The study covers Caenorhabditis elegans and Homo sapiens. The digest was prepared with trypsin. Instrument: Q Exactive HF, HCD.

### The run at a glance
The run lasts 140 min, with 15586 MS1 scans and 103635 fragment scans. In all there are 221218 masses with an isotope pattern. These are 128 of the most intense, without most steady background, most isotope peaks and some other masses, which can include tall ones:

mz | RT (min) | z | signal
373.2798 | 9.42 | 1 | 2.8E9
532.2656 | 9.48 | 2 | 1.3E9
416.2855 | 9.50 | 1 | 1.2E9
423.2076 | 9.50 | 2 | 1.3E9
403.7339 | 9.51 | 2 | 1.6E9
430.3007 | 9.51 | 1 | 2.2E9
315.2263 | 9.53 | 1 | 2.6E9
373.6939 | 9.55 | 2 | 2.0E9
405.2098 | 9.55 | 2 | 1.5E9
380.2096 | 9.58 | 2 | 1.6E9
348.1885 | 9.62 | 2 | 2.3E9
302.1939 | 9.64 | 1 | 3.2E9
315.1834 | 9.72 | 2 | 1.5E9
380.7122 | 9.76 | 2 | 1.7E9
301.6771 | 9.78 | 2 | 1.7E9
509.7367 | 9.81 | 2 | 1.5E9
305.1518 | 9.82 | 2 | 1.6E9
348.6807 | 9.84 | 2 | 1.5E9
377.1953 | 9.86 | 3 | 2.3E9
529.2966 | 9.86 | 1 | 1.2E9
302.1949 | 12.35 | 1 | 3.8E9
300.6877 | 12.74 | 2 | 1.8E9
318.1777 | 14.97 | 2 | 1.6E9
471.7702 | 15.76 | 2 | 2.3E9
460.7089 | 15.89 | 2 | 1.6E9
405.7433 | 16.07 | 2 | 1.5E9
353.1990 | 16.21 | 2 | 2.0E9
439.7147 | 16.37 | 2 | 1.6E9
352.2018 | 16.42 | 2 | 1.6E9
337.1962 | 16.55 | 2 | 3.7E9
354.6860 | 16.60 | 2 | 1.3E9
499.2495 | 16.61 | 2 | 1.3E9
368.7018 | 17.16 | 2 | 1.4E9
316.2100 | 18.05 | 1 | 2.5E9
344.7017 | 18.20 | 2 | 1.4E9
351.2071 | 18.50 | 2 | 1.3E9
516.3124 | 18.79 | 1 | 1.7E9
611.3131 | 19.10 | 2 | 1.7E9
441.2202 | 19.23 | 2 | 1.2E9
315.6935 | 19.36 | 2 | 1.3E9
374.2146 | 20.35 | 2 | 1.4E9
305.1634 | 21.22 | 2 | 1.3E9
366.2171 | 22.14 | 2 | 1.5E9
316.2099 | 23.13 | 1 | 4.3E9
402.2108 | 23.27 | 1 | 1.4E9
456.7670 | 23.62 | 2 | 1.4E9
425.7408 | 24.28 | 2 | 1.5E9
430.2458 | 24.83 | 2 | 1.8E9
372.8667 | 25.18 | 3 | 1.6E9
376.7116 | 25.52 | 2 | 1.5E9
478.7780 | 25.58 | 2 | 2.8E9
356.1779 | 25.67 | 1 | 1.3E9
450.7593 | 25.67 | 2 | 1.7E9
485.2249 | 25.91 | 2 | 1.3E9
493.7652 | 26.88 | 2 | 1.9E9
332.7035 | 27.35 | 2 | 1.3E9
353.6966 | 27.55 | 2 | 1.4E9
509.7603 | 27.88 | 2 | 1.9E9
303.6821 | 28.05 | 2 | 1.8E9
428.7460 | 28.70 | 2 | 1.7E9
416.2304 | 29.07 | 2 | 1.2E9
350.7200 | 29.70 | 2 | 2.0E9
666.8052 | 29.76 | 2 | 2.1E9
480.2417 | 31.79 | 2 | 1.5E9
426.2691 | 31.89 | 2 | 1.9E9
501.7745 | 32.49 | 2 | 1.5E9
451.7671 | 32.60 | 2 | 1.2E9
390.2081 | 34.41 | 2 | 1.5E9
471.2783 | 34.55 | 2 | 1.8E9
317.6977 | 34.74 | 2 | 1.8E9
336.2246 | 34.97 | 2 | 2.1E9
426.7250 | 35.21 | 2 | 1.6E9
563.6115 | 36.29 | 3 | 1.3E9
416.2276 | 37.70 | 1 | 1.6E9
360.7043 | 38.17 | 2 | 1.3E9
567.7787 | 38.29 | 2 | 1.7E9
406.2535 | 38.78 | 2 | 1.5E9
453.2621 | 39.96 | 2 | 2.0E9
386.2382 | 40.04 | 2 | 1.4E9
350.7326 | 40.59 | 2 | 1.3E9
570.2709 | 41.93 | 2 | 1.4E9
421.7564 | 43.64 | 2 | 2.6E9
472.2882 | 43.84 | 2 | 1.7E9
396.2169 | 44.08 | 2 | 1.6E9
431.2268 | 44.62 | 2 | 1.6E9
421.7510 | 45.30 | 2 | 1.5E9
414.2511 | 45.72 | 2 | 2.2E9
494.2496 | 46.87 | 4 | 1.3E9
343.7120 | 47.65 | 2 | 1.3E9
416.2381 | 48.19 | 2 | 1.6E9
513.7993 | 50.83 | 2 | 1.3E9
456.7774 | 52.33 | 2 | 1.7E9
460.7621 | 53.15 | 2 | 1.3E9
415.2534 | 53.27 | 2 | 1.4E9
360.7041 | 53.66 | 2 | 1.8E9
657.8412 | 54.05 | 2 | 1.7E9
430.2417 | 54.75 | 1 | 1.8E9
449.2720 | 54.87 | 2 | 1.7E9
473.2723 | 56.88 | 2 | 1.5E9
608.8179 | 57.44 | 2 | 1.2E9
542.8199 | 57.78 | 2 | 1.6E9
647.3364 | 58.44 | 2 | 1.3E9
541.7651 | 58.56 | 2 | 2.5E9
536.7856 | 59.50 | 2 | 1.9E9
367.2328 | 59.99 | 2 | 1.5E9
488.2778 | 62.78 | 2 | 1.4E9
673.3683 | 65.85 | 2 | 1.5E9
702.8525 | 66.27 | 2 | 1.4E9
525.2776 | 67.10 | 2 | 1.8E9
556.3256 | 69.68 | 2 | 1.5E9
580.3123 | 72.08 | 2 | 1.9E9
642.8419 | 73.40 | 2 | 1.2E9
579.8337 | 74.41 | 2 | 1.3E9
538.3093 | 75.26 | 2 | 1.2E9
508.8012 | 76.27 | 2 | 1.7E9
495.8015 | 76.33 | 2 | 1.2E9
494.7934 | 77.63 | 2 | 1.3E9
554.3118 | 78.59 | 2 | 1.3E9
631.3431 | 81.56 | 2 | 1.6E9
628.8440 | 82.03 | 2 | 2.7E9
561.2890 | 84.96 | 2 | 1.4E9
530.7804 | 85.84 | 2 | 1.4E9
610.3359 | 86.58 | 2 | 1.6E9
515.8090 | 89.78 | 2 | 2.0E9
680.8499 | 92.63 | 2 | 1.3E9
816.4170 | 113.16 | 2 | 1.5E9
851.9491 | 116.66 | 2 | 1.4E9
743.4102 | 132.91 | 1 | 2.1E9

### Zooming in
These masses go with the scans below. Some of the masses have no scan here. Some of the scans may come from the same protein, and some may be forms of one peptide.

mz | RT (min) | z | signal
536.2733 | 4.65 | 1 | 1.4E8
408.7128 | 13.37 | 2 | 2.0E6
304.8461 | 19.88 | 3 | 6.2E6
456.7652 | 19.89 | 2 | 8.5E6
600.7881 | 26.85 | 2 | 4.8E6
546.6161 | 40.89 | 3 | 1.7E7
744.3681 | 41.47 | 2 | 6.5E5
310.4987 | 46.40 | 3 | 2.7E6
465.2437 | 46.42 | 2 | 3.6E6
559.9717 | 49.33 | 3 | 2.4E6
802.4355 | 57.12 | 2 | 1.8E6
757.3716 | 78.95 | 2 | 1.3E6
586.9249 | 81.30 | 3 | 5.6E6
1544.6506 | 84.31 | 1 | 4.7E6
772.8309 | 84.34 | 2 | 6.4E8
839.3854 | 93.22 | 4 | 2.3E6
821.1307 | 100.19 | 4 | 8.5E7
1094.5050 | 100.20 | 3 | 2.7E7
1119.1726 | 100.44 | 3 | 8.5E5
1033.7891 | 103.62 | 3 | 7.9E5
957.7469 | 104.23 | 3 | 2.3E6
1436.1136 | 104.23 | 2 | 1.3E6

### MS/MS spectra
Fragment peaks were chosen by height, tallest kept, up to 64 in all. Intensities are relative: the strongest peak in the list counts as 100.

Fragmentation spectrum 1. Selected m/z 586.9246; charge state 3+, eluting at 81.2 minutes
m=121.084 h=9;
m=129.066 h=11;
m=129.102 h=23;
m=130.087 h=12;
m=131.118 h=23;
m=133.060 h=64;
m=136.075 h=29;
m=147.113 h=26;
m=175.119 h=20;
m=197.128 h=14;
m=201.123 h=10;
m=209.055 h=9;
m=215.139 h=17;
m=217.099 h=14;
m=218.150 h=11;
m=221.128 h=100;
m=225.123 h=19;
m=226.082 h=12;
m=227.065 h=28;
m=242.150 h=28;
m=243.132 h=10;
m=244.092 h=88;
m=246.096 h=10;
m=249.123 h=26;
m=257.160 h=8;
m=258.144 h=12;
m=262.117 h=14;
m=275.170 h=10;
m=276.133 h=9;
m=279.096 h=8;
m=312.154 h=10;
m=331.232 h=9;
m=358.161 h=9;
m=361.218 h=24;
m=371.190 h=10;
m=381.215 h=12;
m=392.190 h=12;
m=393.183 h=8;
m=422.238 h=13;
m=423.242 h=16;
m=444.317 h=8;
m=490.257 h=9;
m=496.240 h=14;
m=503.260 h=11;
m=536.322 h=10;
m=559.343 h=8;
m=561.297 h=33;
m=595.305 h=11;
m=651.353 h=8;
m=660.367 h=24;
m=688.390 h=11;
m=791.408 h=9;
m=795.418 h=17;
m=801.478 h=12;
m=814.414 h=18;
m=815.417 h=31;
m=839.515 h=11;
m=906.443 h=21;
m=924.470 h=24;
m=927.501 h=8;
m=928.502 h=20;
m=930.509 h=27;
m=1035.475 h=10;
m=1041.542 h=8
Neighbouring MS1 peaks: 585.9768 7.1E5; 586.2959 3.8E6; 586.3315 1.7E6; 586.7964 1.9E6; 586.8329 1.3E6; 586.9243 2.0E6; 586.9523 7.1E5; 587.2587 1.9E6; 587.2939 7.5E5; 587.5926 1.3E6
Hits:
1. FNADEFEDMVAEK(cm)R | 40%
2. other | 60%
From: Large ribosomal subunit protein uL16 (RPL10, P27635, Homo sapiens), if the peptide is right
Annotation: y1 +R = 175.12, y2 +K(cm) = 361.22, y3 +E = 490.26, y4 +A = 561.30, y5 +V = 660.37, y6 +M = 791.41, y7 +D = 906.44, y8 +E = 1035.48, b2 +FN = 262.12

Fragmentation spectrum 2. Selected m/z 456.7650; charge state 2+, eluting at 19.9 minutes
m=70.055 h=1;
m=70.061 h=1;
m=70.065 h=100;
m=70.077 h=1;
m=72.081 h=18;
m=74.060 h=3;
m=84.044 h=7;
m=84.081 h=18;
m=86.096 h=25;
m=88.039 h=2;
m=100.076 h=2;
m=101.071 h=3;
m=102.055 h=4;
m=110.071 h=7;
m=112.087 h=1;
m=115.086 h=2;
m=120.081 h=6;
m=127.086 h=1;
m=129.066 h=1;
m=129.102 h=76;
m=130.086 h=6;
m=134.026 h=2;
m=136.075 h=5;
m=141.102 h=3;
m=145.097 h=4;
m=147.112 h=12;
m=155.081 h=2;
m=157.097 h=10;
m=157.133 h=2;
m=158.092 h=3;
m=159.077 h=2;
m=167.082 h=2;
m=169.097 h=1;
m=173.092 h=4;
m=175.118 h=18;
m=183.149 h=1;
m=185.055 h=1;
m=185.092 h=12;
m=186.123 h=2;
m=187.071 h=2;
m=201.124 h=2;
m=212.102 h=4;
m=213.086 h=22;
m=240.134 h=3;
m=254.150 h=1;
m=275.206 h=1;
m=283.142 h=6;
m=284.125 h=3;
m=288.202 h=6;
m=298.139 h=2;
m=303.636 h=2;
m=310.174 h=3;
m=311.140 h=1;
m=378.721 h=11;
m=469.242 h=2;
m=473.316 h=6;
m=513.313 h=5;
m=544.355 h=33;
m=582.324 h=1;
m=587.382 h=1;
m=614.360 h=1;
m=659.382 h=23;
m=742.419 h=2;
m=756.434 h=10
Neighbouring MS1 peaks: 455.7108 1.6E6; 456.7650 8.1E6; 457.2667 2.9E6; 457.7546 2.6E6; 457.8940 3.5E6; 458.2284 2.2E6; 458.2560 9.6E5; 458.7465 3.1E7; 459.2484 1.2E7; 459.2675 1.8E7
Hits:
1. GVPDAK(cam)IR | 90%
From: Large ribosomal subunit protein uL16 (RPL10, P27635, Homo sapiens) (or a close relative)
Annotation: y1 +R = 175.12, y2 +I = 288.20, y3 +K(cam) = 473.32, y4 +A = 544.36, y5 +D = 659.38, y6 +P = 756.43, y6(2+) = 378.72, b2 +GV = 157.10, b3 +P = 254.15, y1-NH3 = 158.09, a2 = 129.10, int. DA-CO = 159.08, int. PD-CO = 185.09, int. DA = 187.07, int. PD = 213.09, int. PDA = 284.13, int. PDAK(cam) = 469.24, int. PDAK(cam)I = 582.32, Imm-P = 70.07, Imm-V = 72.08, Imm-L/I = 86.10, Imm-D = 88.04, Imm-R-NH3 = 112.09

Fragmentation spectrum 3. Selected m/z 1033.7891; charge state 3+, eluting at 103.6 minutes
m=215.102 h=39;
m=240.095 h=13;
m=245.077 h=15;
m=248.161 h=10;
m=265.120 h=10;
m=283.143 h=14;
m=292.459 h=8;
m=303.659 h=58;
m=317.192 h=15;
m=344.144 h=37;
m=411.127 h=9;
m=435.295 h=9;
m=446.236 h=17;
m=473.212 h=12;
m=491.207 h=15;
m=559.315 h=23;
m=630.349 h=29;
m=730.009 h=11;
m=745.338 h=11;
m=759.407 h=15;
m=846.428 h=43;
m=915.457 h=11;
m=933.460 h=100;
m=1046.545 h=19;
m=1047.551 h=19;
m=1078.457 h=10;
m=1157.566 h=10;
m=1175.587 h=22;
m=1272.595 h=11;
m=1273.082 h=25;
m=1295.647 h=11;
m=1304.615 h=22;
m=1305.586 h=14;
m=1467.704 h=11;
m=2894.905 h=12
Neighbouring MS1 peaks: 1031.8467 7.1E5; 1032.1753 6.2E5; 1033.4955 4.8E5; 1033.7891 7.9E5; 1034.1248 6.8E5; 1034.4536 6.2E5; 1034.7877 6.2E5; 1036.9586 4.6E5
Hits:
1. VDEFPLC(cam)GHM(ox)VSDEYEQ(deam)LSSEALEAAR | 95%
From: Large ribosomal subunit protein uL16 (RPL10, P27635, Homo sapiens)
Annotation: y3 +AAR = 317.19, y4 +E = 446.24, y5 +L = 559.32, y6 +A = 630.35, y7 +E = 759.41, y8 +S = 846.43, y9 +S = 933.46, y10 +L = 1046.55, y11 +Q(deam) = 1175.59, y12 +E = 1304.62, y13 +Y = 1467.70, b2 +VD = 215.10, b3 +E = 344.14, b4 +F = 491.21, y9-H2O = 915.46, y11-H2O = 1157.57, int. DE = 245.08, y10 iso1 = 1047.55

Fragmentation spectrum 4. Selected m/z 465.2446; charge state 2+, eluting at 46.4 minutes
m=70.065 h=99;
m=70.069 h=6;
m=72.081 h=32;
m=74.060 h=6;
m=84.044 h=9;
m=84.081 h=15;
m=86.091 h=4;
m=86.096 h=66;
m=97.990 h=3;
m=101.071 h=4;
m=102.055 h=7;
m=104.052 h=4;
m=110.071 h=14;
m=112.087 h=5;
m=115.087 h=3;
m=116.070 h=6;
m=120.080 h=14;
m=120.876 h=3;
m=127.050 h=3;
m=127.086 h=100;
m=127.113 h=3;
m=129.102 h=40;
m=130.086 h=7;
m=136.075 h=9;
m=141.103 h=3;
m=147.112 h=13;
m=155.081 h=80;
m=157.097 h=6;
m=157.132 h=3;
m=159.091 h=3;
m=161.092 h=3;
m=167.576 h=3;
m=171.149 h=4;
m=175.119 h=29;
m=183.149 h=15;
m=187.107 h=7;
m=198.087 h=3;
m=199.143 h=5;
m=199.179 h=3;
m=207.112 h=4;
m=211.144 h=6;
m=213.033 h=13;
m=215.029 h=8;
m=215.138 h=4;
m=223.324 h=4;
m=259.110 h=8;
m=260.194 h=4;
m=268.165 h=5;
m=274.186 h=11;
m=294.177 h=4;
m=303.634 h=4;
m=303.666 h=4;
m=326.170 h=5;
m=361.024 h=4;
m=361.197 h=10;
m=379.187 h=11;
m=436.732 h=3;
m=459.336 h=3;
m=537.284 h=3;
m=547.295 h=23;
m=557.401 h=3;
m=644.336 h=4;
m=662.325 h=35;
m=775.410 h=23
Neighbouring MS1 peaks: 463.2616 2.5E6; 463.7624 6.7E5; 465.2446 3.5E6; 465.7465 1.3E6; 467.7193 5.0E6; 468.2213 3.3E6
Hits:
1. GPLDK(cm)WR | 75%
2. other | 25%
From: Large ribosomal subunit protein uL16 (RPL10, P27635, Homo sapiens) (or a close relative), if the peptide is right
Annotation: y1 +R = 175.12, y2 +W = 361.20, y3 +K(cm) = 547.30, y4 +D = 662.33, y5 +L = 775.41, y6(2+) +P = 436.73, b2 +GP = 155.08, b3 +L = 268.17, a2 = 127.09, int. PL-CO = 183.15, int. PL = 211.14, int. PLD = 326.17, Imm-P = 70.07, Imm-L/I = 86.10, Imm-R-NH3 = 112.09, Imm-W = 159.09

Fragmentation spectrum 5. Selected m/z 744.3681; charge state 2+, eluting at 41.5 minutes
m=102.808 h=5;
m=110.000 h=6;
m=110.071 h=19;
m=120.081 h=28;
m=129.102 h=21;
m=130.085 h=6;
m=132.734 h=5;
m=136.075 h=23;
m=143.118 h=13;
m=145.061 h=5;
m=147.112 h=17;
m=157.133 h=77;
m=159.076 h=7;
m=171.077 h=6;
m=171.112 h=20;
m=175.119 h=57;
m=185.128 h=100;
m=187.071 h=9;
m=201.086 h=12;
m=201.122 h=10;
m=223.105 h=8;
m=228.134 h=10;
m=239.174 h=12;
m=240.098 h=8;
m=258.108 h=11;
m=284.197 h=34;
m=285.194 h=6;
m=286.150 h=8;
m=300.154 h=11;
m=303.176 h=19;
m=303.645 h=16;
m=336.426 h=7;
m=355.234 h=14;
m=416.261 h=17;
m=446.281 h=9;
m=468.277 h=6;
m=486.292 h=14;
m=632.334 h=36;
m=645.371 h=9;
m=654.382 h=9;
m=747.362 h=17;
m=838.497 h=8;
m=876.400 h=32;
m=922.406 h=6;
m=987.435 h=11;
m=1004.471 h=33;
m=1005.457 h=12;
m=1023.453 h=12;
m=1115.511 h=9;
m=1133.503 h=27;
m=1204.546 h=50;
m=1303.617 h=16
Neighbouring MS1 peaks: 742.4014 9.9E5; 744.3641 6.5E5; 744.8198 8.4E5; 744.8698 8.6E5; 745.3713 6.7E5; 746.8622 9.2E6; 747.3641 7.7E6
Hits:
1. ALVAEQEDSEIQR | 99%
From: Coiled-coil domain-containing protein 14 (CCDC14, Q49A88, Homo sapiens)
Annotation: y1 +R = 175.12, y2 +Q = 303.18, y3 +I = 416.26, y5 +SE = 632.33, y6 +D = 747.36, y7 +E = 876.40, y8 +Q = 1004.47, y9 +E = 1133.50, y10 +A = 1204.55, y11 +V = 1303.62, b2 +AL = 185.13, b3 +V = 284.20, b4 +A = 355.23, y2-NH3 = 286.15, y8-NH3 = 987.44, y9-H2O = 1115.51, a2 = 157.13, int. VA-CO = 143.12, int. VA = 171.11, int. AE = 201.09, int. EQ-H2O = 240.10, int. EQ = 258.11, int. VAE = 300.15

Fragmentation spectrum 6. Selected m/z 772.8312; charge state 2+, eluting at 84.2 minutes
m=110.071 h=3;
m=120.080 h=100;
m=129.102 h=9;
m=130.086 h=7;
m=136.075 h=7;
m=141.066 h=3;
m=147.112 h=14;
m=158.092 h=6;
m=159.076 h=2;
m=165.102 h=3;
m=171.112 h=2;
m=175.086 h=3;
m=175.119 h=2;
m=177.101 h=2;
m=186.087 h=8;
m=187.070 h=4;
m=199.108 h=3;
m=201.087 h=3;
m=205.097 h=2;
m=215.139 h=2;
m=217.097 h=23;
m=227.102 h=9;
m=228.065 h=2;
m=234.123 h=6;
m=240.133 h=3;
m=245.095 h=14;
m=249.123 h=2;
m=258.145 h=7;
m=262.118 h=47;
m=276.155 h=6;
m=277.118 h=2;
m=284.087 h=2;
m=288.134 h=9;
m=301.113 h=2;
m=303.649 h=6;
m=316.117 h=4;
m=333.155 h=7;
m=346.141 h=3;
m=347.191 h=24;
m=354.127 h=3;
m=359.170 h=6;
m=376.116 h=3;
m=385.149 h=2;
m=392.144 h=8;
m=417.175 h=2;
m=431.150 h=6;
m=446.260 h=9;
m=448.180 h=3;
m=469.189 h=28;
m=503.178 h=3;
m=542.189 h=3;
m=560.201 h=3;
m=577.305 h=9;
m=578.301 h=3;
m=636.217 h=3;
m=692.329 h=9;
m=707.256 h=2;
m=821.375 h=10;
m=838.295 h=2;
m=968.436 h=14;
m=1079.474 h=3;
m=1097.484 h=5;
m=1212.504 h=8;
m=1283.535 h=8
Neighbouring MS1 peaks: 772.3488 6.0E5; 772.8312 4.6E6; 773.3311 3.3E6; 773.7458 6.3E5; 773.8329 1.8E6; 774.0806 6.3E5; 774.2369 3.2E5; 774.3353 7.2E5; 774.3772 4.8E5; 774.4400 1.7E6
Hits:
1. FNADEFEDMVAEK | 99%
From: Large ribosomal subunit protein uL16 (RPL10, P27635, Homo sapiens)
Annotation: y1 +K = 147.11, y2 +E = 276.16, y3 +A = 347.19, y4 +V = 446.26, y5 +M = 577.31, y6 +D = 692.33, y7 +E = 821.38, y8 +F = 968.44, y9 +E = 1097.48, y10 +D = 1212.50, y11 +A = 1283.54, b2 +FN = 262.12, b3 +A = 333.16, b4 +D = 448.18, y1-H2O = 129.10, y1-NH3 = 130.09, y2-H2O = 258.15, y9-H2O = 1079.47, b2-NH3 = 245.10, b5-NH3 = 560.20, a2 = 234.12, int. NA-CO = 158.09, int. AD-CO = 159.08, int. VA = 171.11, int. NA = 186.09, int. AD = 187.07, int. AE = 201.09, int. EF-CO = 249.12, int. EF = 277.12, int. NAD = 301.11, int. DMV = 346.14, int. EDM = 376.12, int. DEF = 392.14, Imm-F = 120.08

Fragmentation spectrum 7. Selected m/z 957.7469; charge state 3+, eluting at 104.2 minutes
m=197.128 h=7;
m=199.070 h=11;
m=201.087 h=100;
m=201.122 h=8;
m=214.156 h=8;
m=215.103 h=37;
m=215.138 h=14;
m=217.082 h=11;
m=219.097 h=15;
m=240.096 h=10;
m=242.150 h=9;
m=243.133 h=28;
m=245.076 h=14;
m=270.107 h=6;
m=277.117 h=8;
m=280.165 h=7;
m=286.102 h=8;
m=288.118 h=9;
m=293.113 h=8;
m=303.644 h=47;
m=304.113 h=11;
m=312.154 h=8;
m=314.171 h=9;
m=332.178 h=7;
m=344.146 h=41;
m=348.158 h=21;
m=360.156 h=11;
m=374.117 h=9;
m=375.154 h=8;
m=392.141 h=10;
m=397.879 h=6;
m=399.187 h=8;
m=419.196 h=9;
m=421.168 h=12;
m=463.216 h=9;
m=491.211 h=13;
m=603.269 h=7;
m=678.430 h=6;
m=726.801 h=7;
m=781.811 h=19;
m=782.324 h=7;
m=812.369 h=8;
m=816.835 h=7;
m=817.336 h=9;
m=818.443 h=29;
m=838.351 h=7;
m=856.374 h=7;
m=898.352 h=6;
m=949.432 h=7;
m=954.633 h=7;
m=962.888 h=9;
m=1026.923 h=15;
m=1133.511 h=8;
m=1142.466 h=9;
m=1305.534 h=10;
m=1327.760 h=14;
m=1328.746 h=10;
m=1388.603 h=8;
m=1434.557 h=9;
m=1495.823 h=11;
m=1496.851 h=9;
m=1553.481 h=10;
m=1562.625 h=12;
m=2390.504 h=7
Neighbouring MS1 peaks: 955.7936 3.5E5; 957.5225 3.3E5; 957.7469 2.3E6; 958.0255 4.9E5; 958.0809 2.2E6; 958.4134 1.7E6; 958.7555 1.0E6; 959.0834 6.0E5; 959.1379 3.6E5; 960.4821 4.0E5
Against scan 3, the neutral mass is about 228.13 Da lighter. The peaks in common include scan 3's b2, b3 and b4.
Hits:
1. VDEFPLC(cam)GHM(ox)VSDEYEQLSSEALEA | 90%
From: Large ribosomal subunit protein uL16 (RPL10, P27635, Homo sapiens)
Annotation: y2 +EA = 219.10, y3 +L = 332.18, b2 +VD = 215.10, b3 +E = 344.15, b4 +F = 491.21, b12 = 1388.60, b14(2+) +DE = 816.84, b15(2+) +Y = 898.35, b16(2+) +E = 962.89, b17(2+) +Q = 1026.92, y2-H2O = 201.09, y3-H2O = 314.17, a4 = 463.22, int. SEA-H2O = 270.11, int. SSE-H2O = 286.10, int. SEA = 288.12, int. SSE = 304.11, int. SSEA = 375.15, int. DEF = 392.14, int. YEQ = 421.17, b14(2+) iso1 = 817.34

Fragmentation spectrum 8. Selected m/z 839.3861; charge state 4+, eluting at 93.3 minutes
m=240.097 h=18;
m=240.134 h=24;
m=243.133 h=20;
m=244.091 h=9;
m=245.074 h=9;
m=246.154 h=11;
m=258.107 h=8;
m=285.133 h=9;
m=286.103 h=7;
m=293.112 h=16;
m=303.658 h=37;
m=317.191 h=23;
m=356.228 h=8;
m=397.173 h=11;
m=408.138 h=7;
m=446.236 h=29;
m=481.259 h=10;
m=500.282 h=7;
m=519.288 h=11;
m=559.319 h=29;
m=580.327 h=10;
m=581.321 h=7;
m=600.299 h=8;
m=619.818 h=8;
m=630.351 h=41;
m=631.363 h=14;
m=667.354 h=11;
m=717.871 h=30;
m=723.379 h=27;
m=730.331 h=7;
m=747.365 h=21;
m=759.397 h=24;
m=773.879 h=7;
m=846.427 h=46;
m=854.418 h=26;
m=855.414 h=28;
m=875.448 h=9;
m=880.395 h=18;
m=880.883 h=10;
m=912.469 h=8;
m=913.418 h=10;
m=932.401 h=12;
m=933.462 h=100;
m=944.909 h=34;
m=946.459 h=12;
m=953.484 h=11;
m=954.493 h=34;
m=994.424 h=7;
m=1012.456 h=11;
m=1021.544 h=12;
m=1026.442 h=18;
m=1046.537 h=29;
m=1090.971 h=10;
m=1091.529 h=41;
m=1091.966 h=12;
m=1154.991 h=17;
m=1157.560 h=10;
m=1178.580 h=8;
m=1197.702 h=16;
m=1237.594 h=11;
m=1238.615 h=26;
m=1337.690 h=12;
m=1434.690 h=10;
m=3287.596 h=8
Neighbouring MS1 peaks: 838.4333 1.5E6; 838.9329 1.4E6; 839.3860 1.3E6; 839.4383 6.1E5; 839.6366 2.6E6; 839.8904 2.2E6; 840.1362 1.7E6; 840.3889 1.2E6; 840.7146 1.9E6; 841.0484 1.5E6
Relative to scan 3, the neutral mass is about 255.17 Da heavier. The peaks in common include that scan's y3, y4, y5, y6, y7, y8, y9 and y10.
Hits:
1. AK(cam)VDEFPLC(cam)GHM(ox)VSDEYEQLSSEALEAAR | 70%
2. other | 30%
From: Large ribosomal subunit protein uL16 (RPL10, P27635, Homo sapiens), if the peptide is right
Annotation: y2 +AR = 246.15, y3 +A = 317.19, y4 +E = 446.24, y5 +L = 559.32, y6 +A = 630.35, y7 +E = 759.40, y8 +S = 846.43, y9 +S = 933.46, y10 +L = 1046.54, b3 +AK(cam)V = 356.23, b5 +DE = 600.30, b6 +F = 747.37, b15(2+) = 880.40, b16(2+) +E = 944.91, b17(2+) +Y = 1026.44, b18(2+) +E = 1090.97, b19(2+) +Q = 1154.99, y11-NH3 = 1157.56, b2-NH3 = 240.13, b6-NH3 = 730.33, int. EQ-H2O = 240.10, int. LE = 243.13, int. DE = 245.07, int. EQ = 258.11, int. EY = 293.11, int. DEY = 408.14

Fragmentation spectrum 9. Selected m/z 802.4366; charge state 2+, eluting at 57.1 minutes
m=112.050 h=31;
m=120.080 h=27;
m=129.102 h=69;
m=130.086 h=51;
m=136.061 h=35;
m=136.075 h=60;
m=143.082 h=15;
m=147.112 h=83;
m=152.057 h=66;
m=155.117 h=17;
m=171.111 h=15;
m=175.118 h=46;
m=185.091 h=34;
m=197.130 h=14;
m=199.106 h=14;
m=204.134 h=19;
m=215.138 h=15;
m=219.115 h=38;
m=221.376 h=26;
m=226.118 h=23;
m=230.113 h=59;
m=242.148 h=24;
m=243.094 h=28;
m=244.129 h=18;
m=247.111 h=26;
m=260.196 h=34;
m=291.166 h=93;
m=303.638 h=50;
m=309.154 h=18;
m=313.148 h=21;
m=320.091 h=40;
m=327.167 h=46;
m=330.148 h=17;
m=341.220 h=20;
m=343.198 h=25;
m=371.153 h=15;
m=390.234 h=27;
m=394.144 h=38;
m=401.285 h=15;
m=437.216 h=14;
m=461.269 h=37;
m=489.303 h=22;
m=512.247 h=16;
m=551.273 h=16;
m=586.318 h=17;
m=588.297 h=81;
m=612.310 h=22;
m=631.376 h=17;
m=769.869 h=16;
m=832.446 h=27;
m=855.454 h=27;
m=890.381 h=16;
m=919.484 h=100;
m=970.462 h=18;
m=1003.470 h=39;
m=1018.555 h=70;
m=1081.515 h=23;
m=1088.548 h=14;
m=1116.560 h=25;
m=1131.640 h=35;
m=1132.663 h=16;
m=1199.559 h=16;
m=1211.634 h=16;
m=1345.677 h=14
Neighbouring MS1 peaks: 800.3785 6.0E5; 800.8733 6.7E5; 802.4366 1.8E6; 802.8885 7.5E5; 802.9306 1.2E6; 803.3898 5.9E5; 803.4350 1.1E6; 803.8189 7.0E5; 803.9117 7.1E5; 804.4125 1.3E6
Hits:
1. AATTQLVSNSGLAVSGK | 99%
From: Coiled-coil domain-containing protein 14 (CCDC14, Q49A88, Homo sapiens)
Annotation: y1 +K = 147.11, y2 +G = 204.13, y3 +S = 291.17, y4 +V = 390.23, y5 +A = 461.27, y7 +GL = 631.38, y9 +NS = 832.45, y10 +S = 919.48, y11 +V = 1018.56, y12 +L = 1131.64, b2 +AA = 143.08, b3 +T = 244.13, b6 +TQL = 586.32, y1-H2O = 129.10, y1-NH3 = 130.09, b3-H2O = 226.12, b4-H2O = 327.17, int. GLA = 242.15, int. QLV = 341.22, int. TQL = 343.20

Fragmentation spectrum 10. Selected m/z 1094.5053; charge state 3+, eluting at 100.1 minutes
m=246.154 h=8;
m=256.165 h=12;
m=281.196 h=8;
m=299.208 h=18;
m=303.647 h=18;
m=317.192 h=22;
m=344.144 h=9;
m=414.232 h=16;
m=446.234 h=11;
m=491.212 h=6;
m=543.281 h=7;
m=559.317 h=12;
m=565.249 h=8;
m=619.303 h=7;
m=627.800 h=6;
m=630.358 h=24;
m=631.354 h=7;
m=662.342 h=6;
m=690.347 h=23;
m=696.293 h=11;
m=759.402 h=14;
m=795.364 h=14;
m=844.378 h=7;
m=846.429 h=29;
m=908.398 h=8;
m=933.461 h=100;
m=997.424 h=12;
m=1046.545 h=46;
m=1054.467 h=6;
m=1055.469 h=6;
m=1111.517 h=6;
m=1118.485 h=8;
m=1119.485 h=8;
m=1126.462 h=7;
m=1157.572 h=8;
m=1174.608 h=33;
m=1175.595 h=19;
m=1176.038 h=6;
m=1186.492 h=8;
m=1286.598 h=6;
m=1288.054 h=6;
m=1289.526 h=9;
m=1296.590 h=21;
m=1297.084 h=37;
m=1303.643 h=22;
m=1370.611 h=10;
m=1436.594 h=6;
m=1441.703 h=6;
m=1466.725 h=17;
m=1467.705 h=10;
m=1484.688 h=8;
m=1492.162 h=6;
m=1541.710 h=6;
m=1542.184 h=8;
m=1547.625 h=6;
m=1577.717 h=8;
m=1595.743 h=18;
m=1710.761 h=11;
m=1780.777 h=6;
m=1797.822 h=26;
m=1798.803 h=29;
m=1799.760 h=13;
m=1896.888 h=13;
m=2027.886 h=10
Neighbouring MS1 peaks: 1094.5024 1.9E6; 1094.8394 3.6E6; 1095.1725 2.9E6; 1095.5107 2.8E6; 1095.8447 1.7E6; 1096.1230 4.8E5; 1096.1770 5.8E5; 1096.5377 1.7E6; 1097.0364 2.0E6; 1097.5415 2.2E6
Compared with scan 3, this peptide measures about 182.15 Da heavier. Shared peaks include scan 3's y3, y4, y5, y6, y7, y8, y9 and y10.
Hits:
1. AKVDEFPLC(cam)GHMVSDEYEQLSSEALEAAR | 99%
From: Large ribosomal subunit protein uL16 (RPL10, P27635, Homo sapiens)
Annotation: y2 +AR = 246.15, y3 +A = 317.19, y4 +E = 446.23, y5 +L = 559.32, y6 +A = 630.36, y7 +E = 759.40, y8 +S = 846.43, y9 +S = 933.46, y10 +L = 1046.55, y11 +Q = 1174.61, y12 +E = 1303.64, y13 +Y = 1466.73, y14 +E = 1595.74, y15 +D = 1710.76, y16 +S = 1797.82, y17 +V = 1896.89, y18 +M = 2027.89, y20(2+) +GH = 1111.52, y23(2+) +PLC(cam) = 1296.59, y26(2+) +DEF = 1492.16, y27(2+) +V = 1541.71, b3 +AKV = 299.21, b4 +D = 414.23, b5 +E = 543.28, b6 +F = 690.35, b11(2+) = 627.80, b13 +MV = 1484.69, b16(2+) +SDE = 908.40, b18(2+) +YE = 1054.47, b19(2+) +Q = 1118.49, y11-NH3 = 1157.57, y12-NH3 = 1286.60, y14-H2O = 1577.72, y16-NH3 = 1780.78, y23-NH3(2+) = 1288.05, b3-H2O = 281.20, b13-NH3 = 1467.71, b16-NH3 = 1798.80, int. VDE = 344.14, int. VDEF = 491.21, int. PLC(cam)GHM = 696.29, y23(2+) iso1 = 1297.08

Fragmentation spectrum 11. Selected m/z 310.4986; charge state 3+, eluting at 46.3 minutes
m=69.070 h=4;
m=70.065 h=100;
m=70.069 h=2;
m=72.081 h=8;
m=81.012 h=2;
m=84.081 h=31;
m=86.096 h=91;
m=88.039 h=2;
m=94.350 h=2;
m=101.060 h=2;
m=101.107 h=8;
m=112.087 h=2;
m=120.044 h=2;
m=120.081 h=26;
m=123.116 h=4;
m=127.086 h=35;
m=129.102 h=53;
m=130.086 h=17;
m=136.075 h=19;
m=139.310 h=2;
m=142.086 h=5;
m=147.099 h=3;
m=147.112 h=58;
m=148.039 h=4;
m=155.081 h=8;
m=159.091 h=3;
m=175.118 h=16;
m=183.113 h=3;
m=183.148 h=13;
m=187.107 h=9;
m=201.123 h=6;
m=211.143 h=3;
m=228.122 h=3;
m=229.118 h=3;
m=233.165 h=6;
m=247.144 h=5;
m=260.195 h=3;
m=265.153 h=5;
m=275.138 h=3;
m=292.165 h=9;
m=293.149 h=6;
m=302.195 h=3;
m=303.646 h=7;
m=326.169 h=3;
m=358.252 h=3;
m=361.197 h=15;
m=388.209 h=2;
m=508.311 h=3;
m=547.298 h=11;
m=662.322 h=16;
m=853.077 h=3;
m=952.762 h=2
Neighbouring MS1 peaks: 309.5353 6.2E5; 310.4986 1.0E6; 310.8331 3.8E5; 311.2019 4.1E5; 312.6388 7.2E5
Hits:
1. GPLDK(cm)WR | 75%
2. other | 25%
From: Large ribosomal subunit protein uL16 (RPL10, P27635, Homo sapiens) (or a close relative), if the peptide is right
Annotation: y1 +R = 175.12, y2 +W = 361.20, y3 +K(cm) = 547.30, y4 +D = 662.32, y5(2+) +L = 388.21, b2 +GP = 155.08, a2 = 127.09, int. PL-CO = 183.15, int. LD-CO = 201.12, int. PL = 211.14, int. LD = 229.12, int. PLD = 326.17, Imm-P = 70.07, Imm-L/I = 86.10, Imm-D = 88.04, Imm-R-NH3 = 112.09, Imm-W = 159.09

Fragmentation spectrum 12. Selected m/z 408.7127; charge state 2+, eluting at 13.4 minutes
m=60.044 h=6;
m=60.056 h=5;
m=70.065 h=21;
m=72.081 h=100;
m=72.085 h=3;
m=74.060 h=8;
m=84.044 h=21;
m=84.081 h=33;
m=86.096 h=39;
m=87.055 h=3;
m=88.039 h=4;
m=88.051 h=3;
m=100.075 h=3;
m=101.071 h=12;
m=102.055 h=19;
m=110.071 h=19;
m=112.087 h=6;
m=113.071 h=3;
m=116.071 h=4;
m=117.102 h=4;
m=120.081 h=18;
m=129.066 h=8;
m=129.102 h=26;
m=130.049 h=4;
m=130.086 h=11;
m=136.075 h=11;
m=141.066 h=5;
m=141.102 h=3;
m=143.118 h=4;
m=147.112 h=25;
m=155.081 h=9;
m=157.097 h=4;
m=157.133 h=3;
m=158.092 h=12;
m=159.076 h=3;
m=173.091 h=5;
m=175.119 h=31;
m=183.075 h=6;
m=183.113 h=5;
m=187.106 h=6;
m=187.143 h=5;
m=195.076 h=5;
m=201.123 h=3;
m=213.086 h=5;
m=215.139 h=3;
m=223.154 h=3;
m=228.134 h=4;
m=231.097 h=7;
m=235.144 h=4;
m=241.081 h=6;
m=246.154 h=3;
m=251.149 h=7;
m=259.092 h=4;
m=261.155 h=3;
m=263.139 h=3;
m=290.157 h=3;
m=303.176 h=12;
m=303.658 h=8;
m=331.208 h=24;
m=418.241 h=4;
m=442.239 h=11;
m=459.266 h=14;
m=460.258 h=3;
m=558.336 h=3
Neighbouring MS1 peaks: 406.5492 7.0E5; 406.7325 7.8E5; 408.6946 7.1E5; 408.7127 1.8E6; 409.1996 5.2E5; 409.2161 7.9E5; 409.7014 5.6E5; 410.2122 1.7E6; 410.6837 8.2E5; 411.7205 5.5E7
Hits:
1. EEVQGVR | 98%
From: ATP-dependent RNA helicase DHX33 (DHX33, Q9H6R0, Homo sapiens)
Annotation: y1 +R = 175.12, y3 +GV = 331.21, y4 +Q = 459.27, y5 +V = 558.34, b2 +EE = 259.09, y1-NH3 = 158.09, y4-NH3 = 442.24, b2-H2O = 241.08, a1 = 102.06, a2 = 231.10, Imm-V = 72.08, Imm-E-H2O = 84.04, Imm-Q = 101.07, Imm-R-NH3 = 112.09

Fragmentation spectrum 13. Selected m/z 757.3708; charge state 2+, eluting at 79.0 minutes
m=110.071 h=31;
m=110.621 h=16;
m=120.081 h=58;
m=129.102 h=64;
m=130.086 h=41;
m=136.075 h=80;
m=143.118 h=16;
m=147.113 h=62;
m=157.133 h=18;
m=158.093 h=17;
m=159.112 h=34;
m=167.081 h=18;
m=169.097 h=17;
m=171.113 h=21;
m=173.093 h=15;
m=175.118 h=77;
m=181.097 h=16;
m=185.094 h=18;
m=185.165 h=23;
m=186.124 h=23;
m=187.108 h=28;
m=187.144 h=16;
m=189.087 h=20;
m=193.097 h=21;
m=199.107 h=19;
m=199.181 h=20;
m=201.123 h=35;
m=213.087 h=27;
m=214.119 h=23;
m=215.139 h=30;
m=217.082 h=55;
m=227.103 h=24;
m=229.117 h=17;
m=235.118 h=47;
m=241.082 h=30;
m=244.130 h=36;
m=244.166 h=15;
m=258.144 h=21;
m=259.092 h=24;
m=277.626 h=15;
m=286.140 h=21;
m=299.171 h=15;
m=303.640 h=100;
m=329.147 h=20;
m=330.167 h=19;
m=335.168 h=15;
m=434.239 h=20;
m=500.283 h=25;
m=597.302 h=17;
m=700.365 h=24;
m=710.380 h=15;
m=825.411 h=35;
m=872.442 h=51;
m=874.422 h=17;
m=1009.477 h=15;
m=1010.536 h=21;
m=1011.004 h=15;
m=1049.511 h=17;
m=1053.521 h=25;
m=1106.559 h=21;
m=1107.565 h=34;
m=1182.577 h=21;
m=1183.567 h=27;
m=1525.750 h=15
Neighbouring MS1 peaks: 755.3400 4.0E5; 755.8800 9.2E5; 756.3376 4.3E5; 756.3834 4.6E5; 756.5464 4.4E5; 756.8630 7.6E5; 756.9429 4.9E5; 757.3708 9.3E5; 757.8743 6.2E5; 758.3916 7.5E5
Hits:
1. TDIEDLDLYATSR with an M+2 precursor | 99%
From: Calcium uptake protein 3, mitochondrial (MICU3, Q86XE3, Homo sapiens)
Annotation: y1 +R = 175.12, y4 +ATS = 434.24, y5 +Y = 597.30, y6 +L = 710.38, y7 +D = 825.41, y9 +DL = 1053.52, y10 +E = 1182.58, b2 +TD = 217.08, b3 +I = 330.17, y1-NH3 = 158.09, a2 = 189.09, Imm-Y = 136.08

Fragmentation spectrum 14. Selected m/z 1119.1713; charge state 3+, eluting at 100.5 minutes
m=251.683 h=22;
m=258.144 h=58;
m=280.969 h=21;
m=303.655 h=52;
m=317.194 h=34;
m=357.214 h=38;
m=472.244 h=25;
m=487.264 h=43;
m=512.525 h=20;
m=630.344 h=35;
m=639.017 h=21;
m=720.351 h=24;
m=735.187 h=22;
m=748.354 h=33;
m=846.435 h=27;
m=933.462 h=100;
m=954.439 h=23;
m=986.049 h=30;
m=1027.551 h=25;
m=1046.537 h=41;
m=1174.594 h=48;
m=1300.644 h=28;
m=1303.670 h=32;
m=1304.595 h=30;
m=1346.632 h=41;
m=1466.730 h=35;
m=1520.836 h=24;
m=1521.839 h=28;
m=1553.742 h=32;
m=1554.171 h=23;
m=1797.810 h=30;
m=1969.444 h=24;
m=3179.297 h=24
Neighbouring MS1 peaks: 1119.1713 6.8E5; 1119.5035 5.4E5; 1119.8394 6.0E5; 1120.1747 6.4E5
Hits:
1. AK(cm)VDEFPLC(cam)GHM(ox)VSDEYEQLSSEALEAAR | 40%
2. other | 60%
From: Large ribosomal subunit protein uL16 (RPL10, P27635, Homo sapiens), if the peptide is right
Annotation: y3 +AAR = 317.19, y8 = 846.44, y9 +S = 933.46, y10 +L = 1046.54, y11 +Q = 1174.59, y12 +E = 1303.67, y13 +Y = 1466.73, y16 +SDE = 1797.81, y23(2+) = 1304.60, b2 +AK(cm) = 258.14, b3 +V = 357.21, b4 +D = 472.24, b6 +EF = 748.35

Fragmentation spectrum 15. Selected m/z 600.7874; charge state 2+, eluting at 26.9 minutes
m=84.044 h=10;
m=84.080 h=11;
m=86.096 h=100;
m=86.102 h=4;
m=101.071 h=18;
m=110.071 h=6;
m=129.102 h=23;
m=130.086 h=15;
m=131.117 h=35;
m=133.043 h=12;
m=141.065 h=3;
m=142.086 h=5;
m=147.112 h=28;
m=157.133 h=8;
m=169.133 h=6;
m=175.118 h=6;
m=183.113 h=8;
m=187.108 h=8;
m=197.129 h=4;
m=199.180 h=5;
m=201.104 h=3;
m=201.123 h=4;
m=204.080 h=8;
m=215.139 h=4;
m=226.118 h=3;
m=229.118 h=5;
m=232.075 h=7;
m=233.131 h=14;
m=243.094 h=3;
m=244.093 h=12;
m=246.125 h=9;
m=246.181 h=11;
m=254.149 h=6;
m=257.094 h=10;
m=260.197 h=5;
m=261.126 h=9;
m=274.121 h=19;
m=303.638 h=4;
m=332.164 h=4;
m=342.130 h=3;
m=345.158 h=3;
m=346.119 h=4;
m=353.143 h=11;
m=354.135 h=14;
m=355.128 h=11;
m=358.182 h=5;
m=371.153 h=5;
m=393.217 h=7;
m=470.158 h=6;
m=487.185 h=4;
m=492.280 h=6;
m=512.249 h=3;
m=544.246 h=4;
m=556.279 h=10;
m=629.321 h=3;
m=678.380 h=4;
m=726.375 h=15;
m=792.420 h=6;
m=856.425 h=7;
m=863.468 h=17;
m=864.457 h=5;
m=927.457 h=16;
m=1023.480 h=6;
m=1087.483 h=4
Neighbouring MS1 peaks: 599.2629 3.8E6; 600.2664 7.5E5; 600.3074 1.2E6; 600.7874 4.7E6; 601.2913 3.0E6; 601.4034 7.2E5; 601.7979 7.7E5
Hits:
1. IC(cam)ANK(cm)YM(ox)VK | 75%
2. other | 25%
From: Large ribosomal subunit protein uL16 (RPL10, P27635, Homo sapiens) (or a close relative), if the peptide is right
Annotation: y1 +K = 147.11, y2 +V = 246.18, y3 +M(ox) = 393.22, y4 +Y = 556.28, y6 +NK(cm) = 856.43, y7 +A = 927.46, y8 +C(cam) = 1087.48, y8(2+) = 544.25, b2 +IC(cam) = 274.12, b3 +A = 345.16, y1-H2O = 129.10, y1-NH3 = 130.09, y4-CH4SO = 492.28, y5-CH4SO = 678.38, y6-CH4SO = 792.42, y8-CH4SO(2+) = 512.25, a2 = 246.13, int. C(cam)AN = 346.12, Imm-K-NH3 = 84.08, Imm-L/I = 86.10, Imm-C(cam) = 133.04

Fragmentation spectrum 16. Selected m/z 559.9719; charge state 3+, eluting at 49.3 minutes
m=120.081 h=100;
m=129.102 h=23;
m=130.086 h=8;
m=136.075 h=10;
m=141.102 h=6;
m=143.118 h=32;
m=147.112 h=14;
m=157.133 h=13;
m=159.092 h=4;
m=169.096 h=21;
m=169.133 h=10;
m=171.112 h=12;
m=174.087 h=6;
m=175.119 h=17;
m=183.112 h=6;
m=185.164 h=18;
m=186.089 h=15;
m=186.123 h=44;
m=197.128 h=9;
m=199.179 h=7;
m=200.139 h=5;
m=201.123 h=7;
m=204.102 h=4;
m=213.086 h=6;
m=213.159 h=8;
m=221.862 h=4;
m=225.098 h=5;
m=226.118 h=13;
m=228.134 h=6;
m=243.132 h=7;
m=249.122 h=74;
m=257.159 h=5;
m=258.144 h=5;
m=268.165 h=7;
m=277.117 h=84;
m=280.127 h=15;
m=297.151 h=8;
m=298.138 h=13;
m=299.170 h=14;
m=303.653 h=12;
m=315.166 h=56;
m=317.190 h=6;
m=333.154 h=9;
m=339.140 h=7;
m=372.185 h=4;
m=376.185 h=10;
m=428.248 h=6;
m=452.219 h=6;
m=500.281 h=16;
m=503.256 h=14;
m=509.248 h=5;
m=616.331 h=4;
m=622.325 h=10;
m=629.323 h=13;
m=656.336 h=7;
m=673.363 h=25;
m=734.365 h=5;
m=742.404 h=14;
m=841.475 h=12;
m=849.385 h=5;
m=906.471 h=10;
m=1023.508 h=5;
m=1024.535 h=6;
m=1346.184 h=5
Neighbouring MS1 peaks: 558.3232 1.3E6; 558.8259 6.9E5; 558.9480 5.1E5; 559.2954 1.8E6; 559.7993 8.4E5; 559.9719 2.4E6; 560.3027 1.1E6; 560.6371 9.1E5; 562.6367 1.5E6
Hits:
1. AVNSHLLGNVGINNQK | 99%
From: Golgin-45 (BLZF1, Q9H2G9, Homo sapiens)
Annotation: y1 +K = 147.11, y4 +NNQ = 503.26, y5 +I = 616.33, y6 +G = 673.36, b2 +AV = 171.11, b4 +NS = 372.19, b5 +H = 509.25, b6 +L = 622.33, b9 +LGN = 906.47, y1-H2O = 129.10, y1-NH3 = 130.09, y2-NH3 = 258.14, y6-NH3 = 656.34, a2 = 143.12, a3 = 257.16

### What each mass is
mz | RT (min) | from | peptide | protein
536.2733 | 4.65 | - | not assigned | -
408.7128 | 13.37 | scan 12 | EEVQGVR | DHX33
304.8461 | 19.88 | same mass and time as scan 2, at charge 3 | GVPDAK(cam)IR | RPL10 (or a close relative)
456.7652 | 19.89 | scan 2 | GVPDAK(cam)IR | RPL10 (or a close relative)
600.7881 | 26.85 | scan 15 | IC(cam)ANK(cm)YM(ox)VK (uncertain) | RPL10 (or a close relative), if the peptide is right
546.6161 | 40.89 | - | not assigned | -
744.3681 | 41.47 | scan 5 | ALVAEQEDSEIQR | CCDC14
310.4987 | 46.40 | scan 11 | GPLDK(cm)WR (uncertain) | RPL10 (or a close relative), if the peptide is right
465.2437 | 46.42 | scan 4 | GPLDK(cm)WR (uncertain) | RPL10 (or a close relative), if the peptide is right
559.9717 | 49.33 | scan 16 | AVNSHLLGNVGINNQK | BLZF1
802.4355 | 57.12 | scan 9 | AATTQLVSNSGLAVSGK | CCDC14
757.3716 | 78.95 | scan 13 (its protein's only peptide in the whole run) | TDIEDLDLYATSR with an M+2 precursor | MICU3 (rests on one peptide)
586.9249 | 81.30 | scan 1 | FNADEFEDMVAEK(cm)R (only a guess) | RPL10, if the peptide is right
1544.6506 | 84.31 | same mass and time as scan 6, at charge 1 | FNADEFEDMVAEK | RPL10
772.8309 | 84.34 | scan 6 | FNADEFEDMVAEK | RPL10
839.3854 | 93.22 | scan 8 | AK(cam)VDEFPLC(cam)GHM(ox)VSDEYEQLSSEALEAAR (uncertain) | RPL10, if the peptide is right
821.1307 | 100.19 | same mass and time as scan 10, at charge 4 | AKVDEFPLC(cam)GHMVSDEYEQLSSEALEAAR | RPL10
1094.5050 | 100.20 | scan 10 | AKVDEFPLC(cam)GHMVSDEYEQLSSEALEAAR | RPL10
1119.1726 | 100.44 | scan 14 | AK(cm)VDEFPLC(cam)GHM(ox)VSDEYEQLSSEALEAAR (only a guess) | RPL10, if the peptide is right
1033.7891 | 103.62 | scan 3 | VDEFPLC(cam)GHM(ox)VSDEYEQ(deam)LSSEALEAAR | RPL10
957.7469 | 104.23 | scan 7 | VDEFPLC(cam)GHM(ox)VSDEYEQLSSEALEA | RPL10
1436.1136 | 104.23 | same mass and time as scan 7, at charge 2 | VDEFPLC(cam)GHM(ox)VSDEYEQLSSEALEA | RPL10

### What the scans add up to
- Scans 2, 3, 6, 7 and 10: 5 peptides of Large ribosomal subunit protein uL16 (RPL10, P27635, Homo sapiens). These scans cover residues 25-32, 41-69 and 176-188 of its 214 residues. 1 of the peptides could also come from a close relative. Scans 1, 4, 8, 11, 14 and 15 may belong here too.
- Scans 5 and 9: 2 peptides of Coiled-coil domain-containing protein 14 (CCDC14, Q49A88, Homo sapiens). These scans cover residues 443-455 and 805-821 of its 953 residues.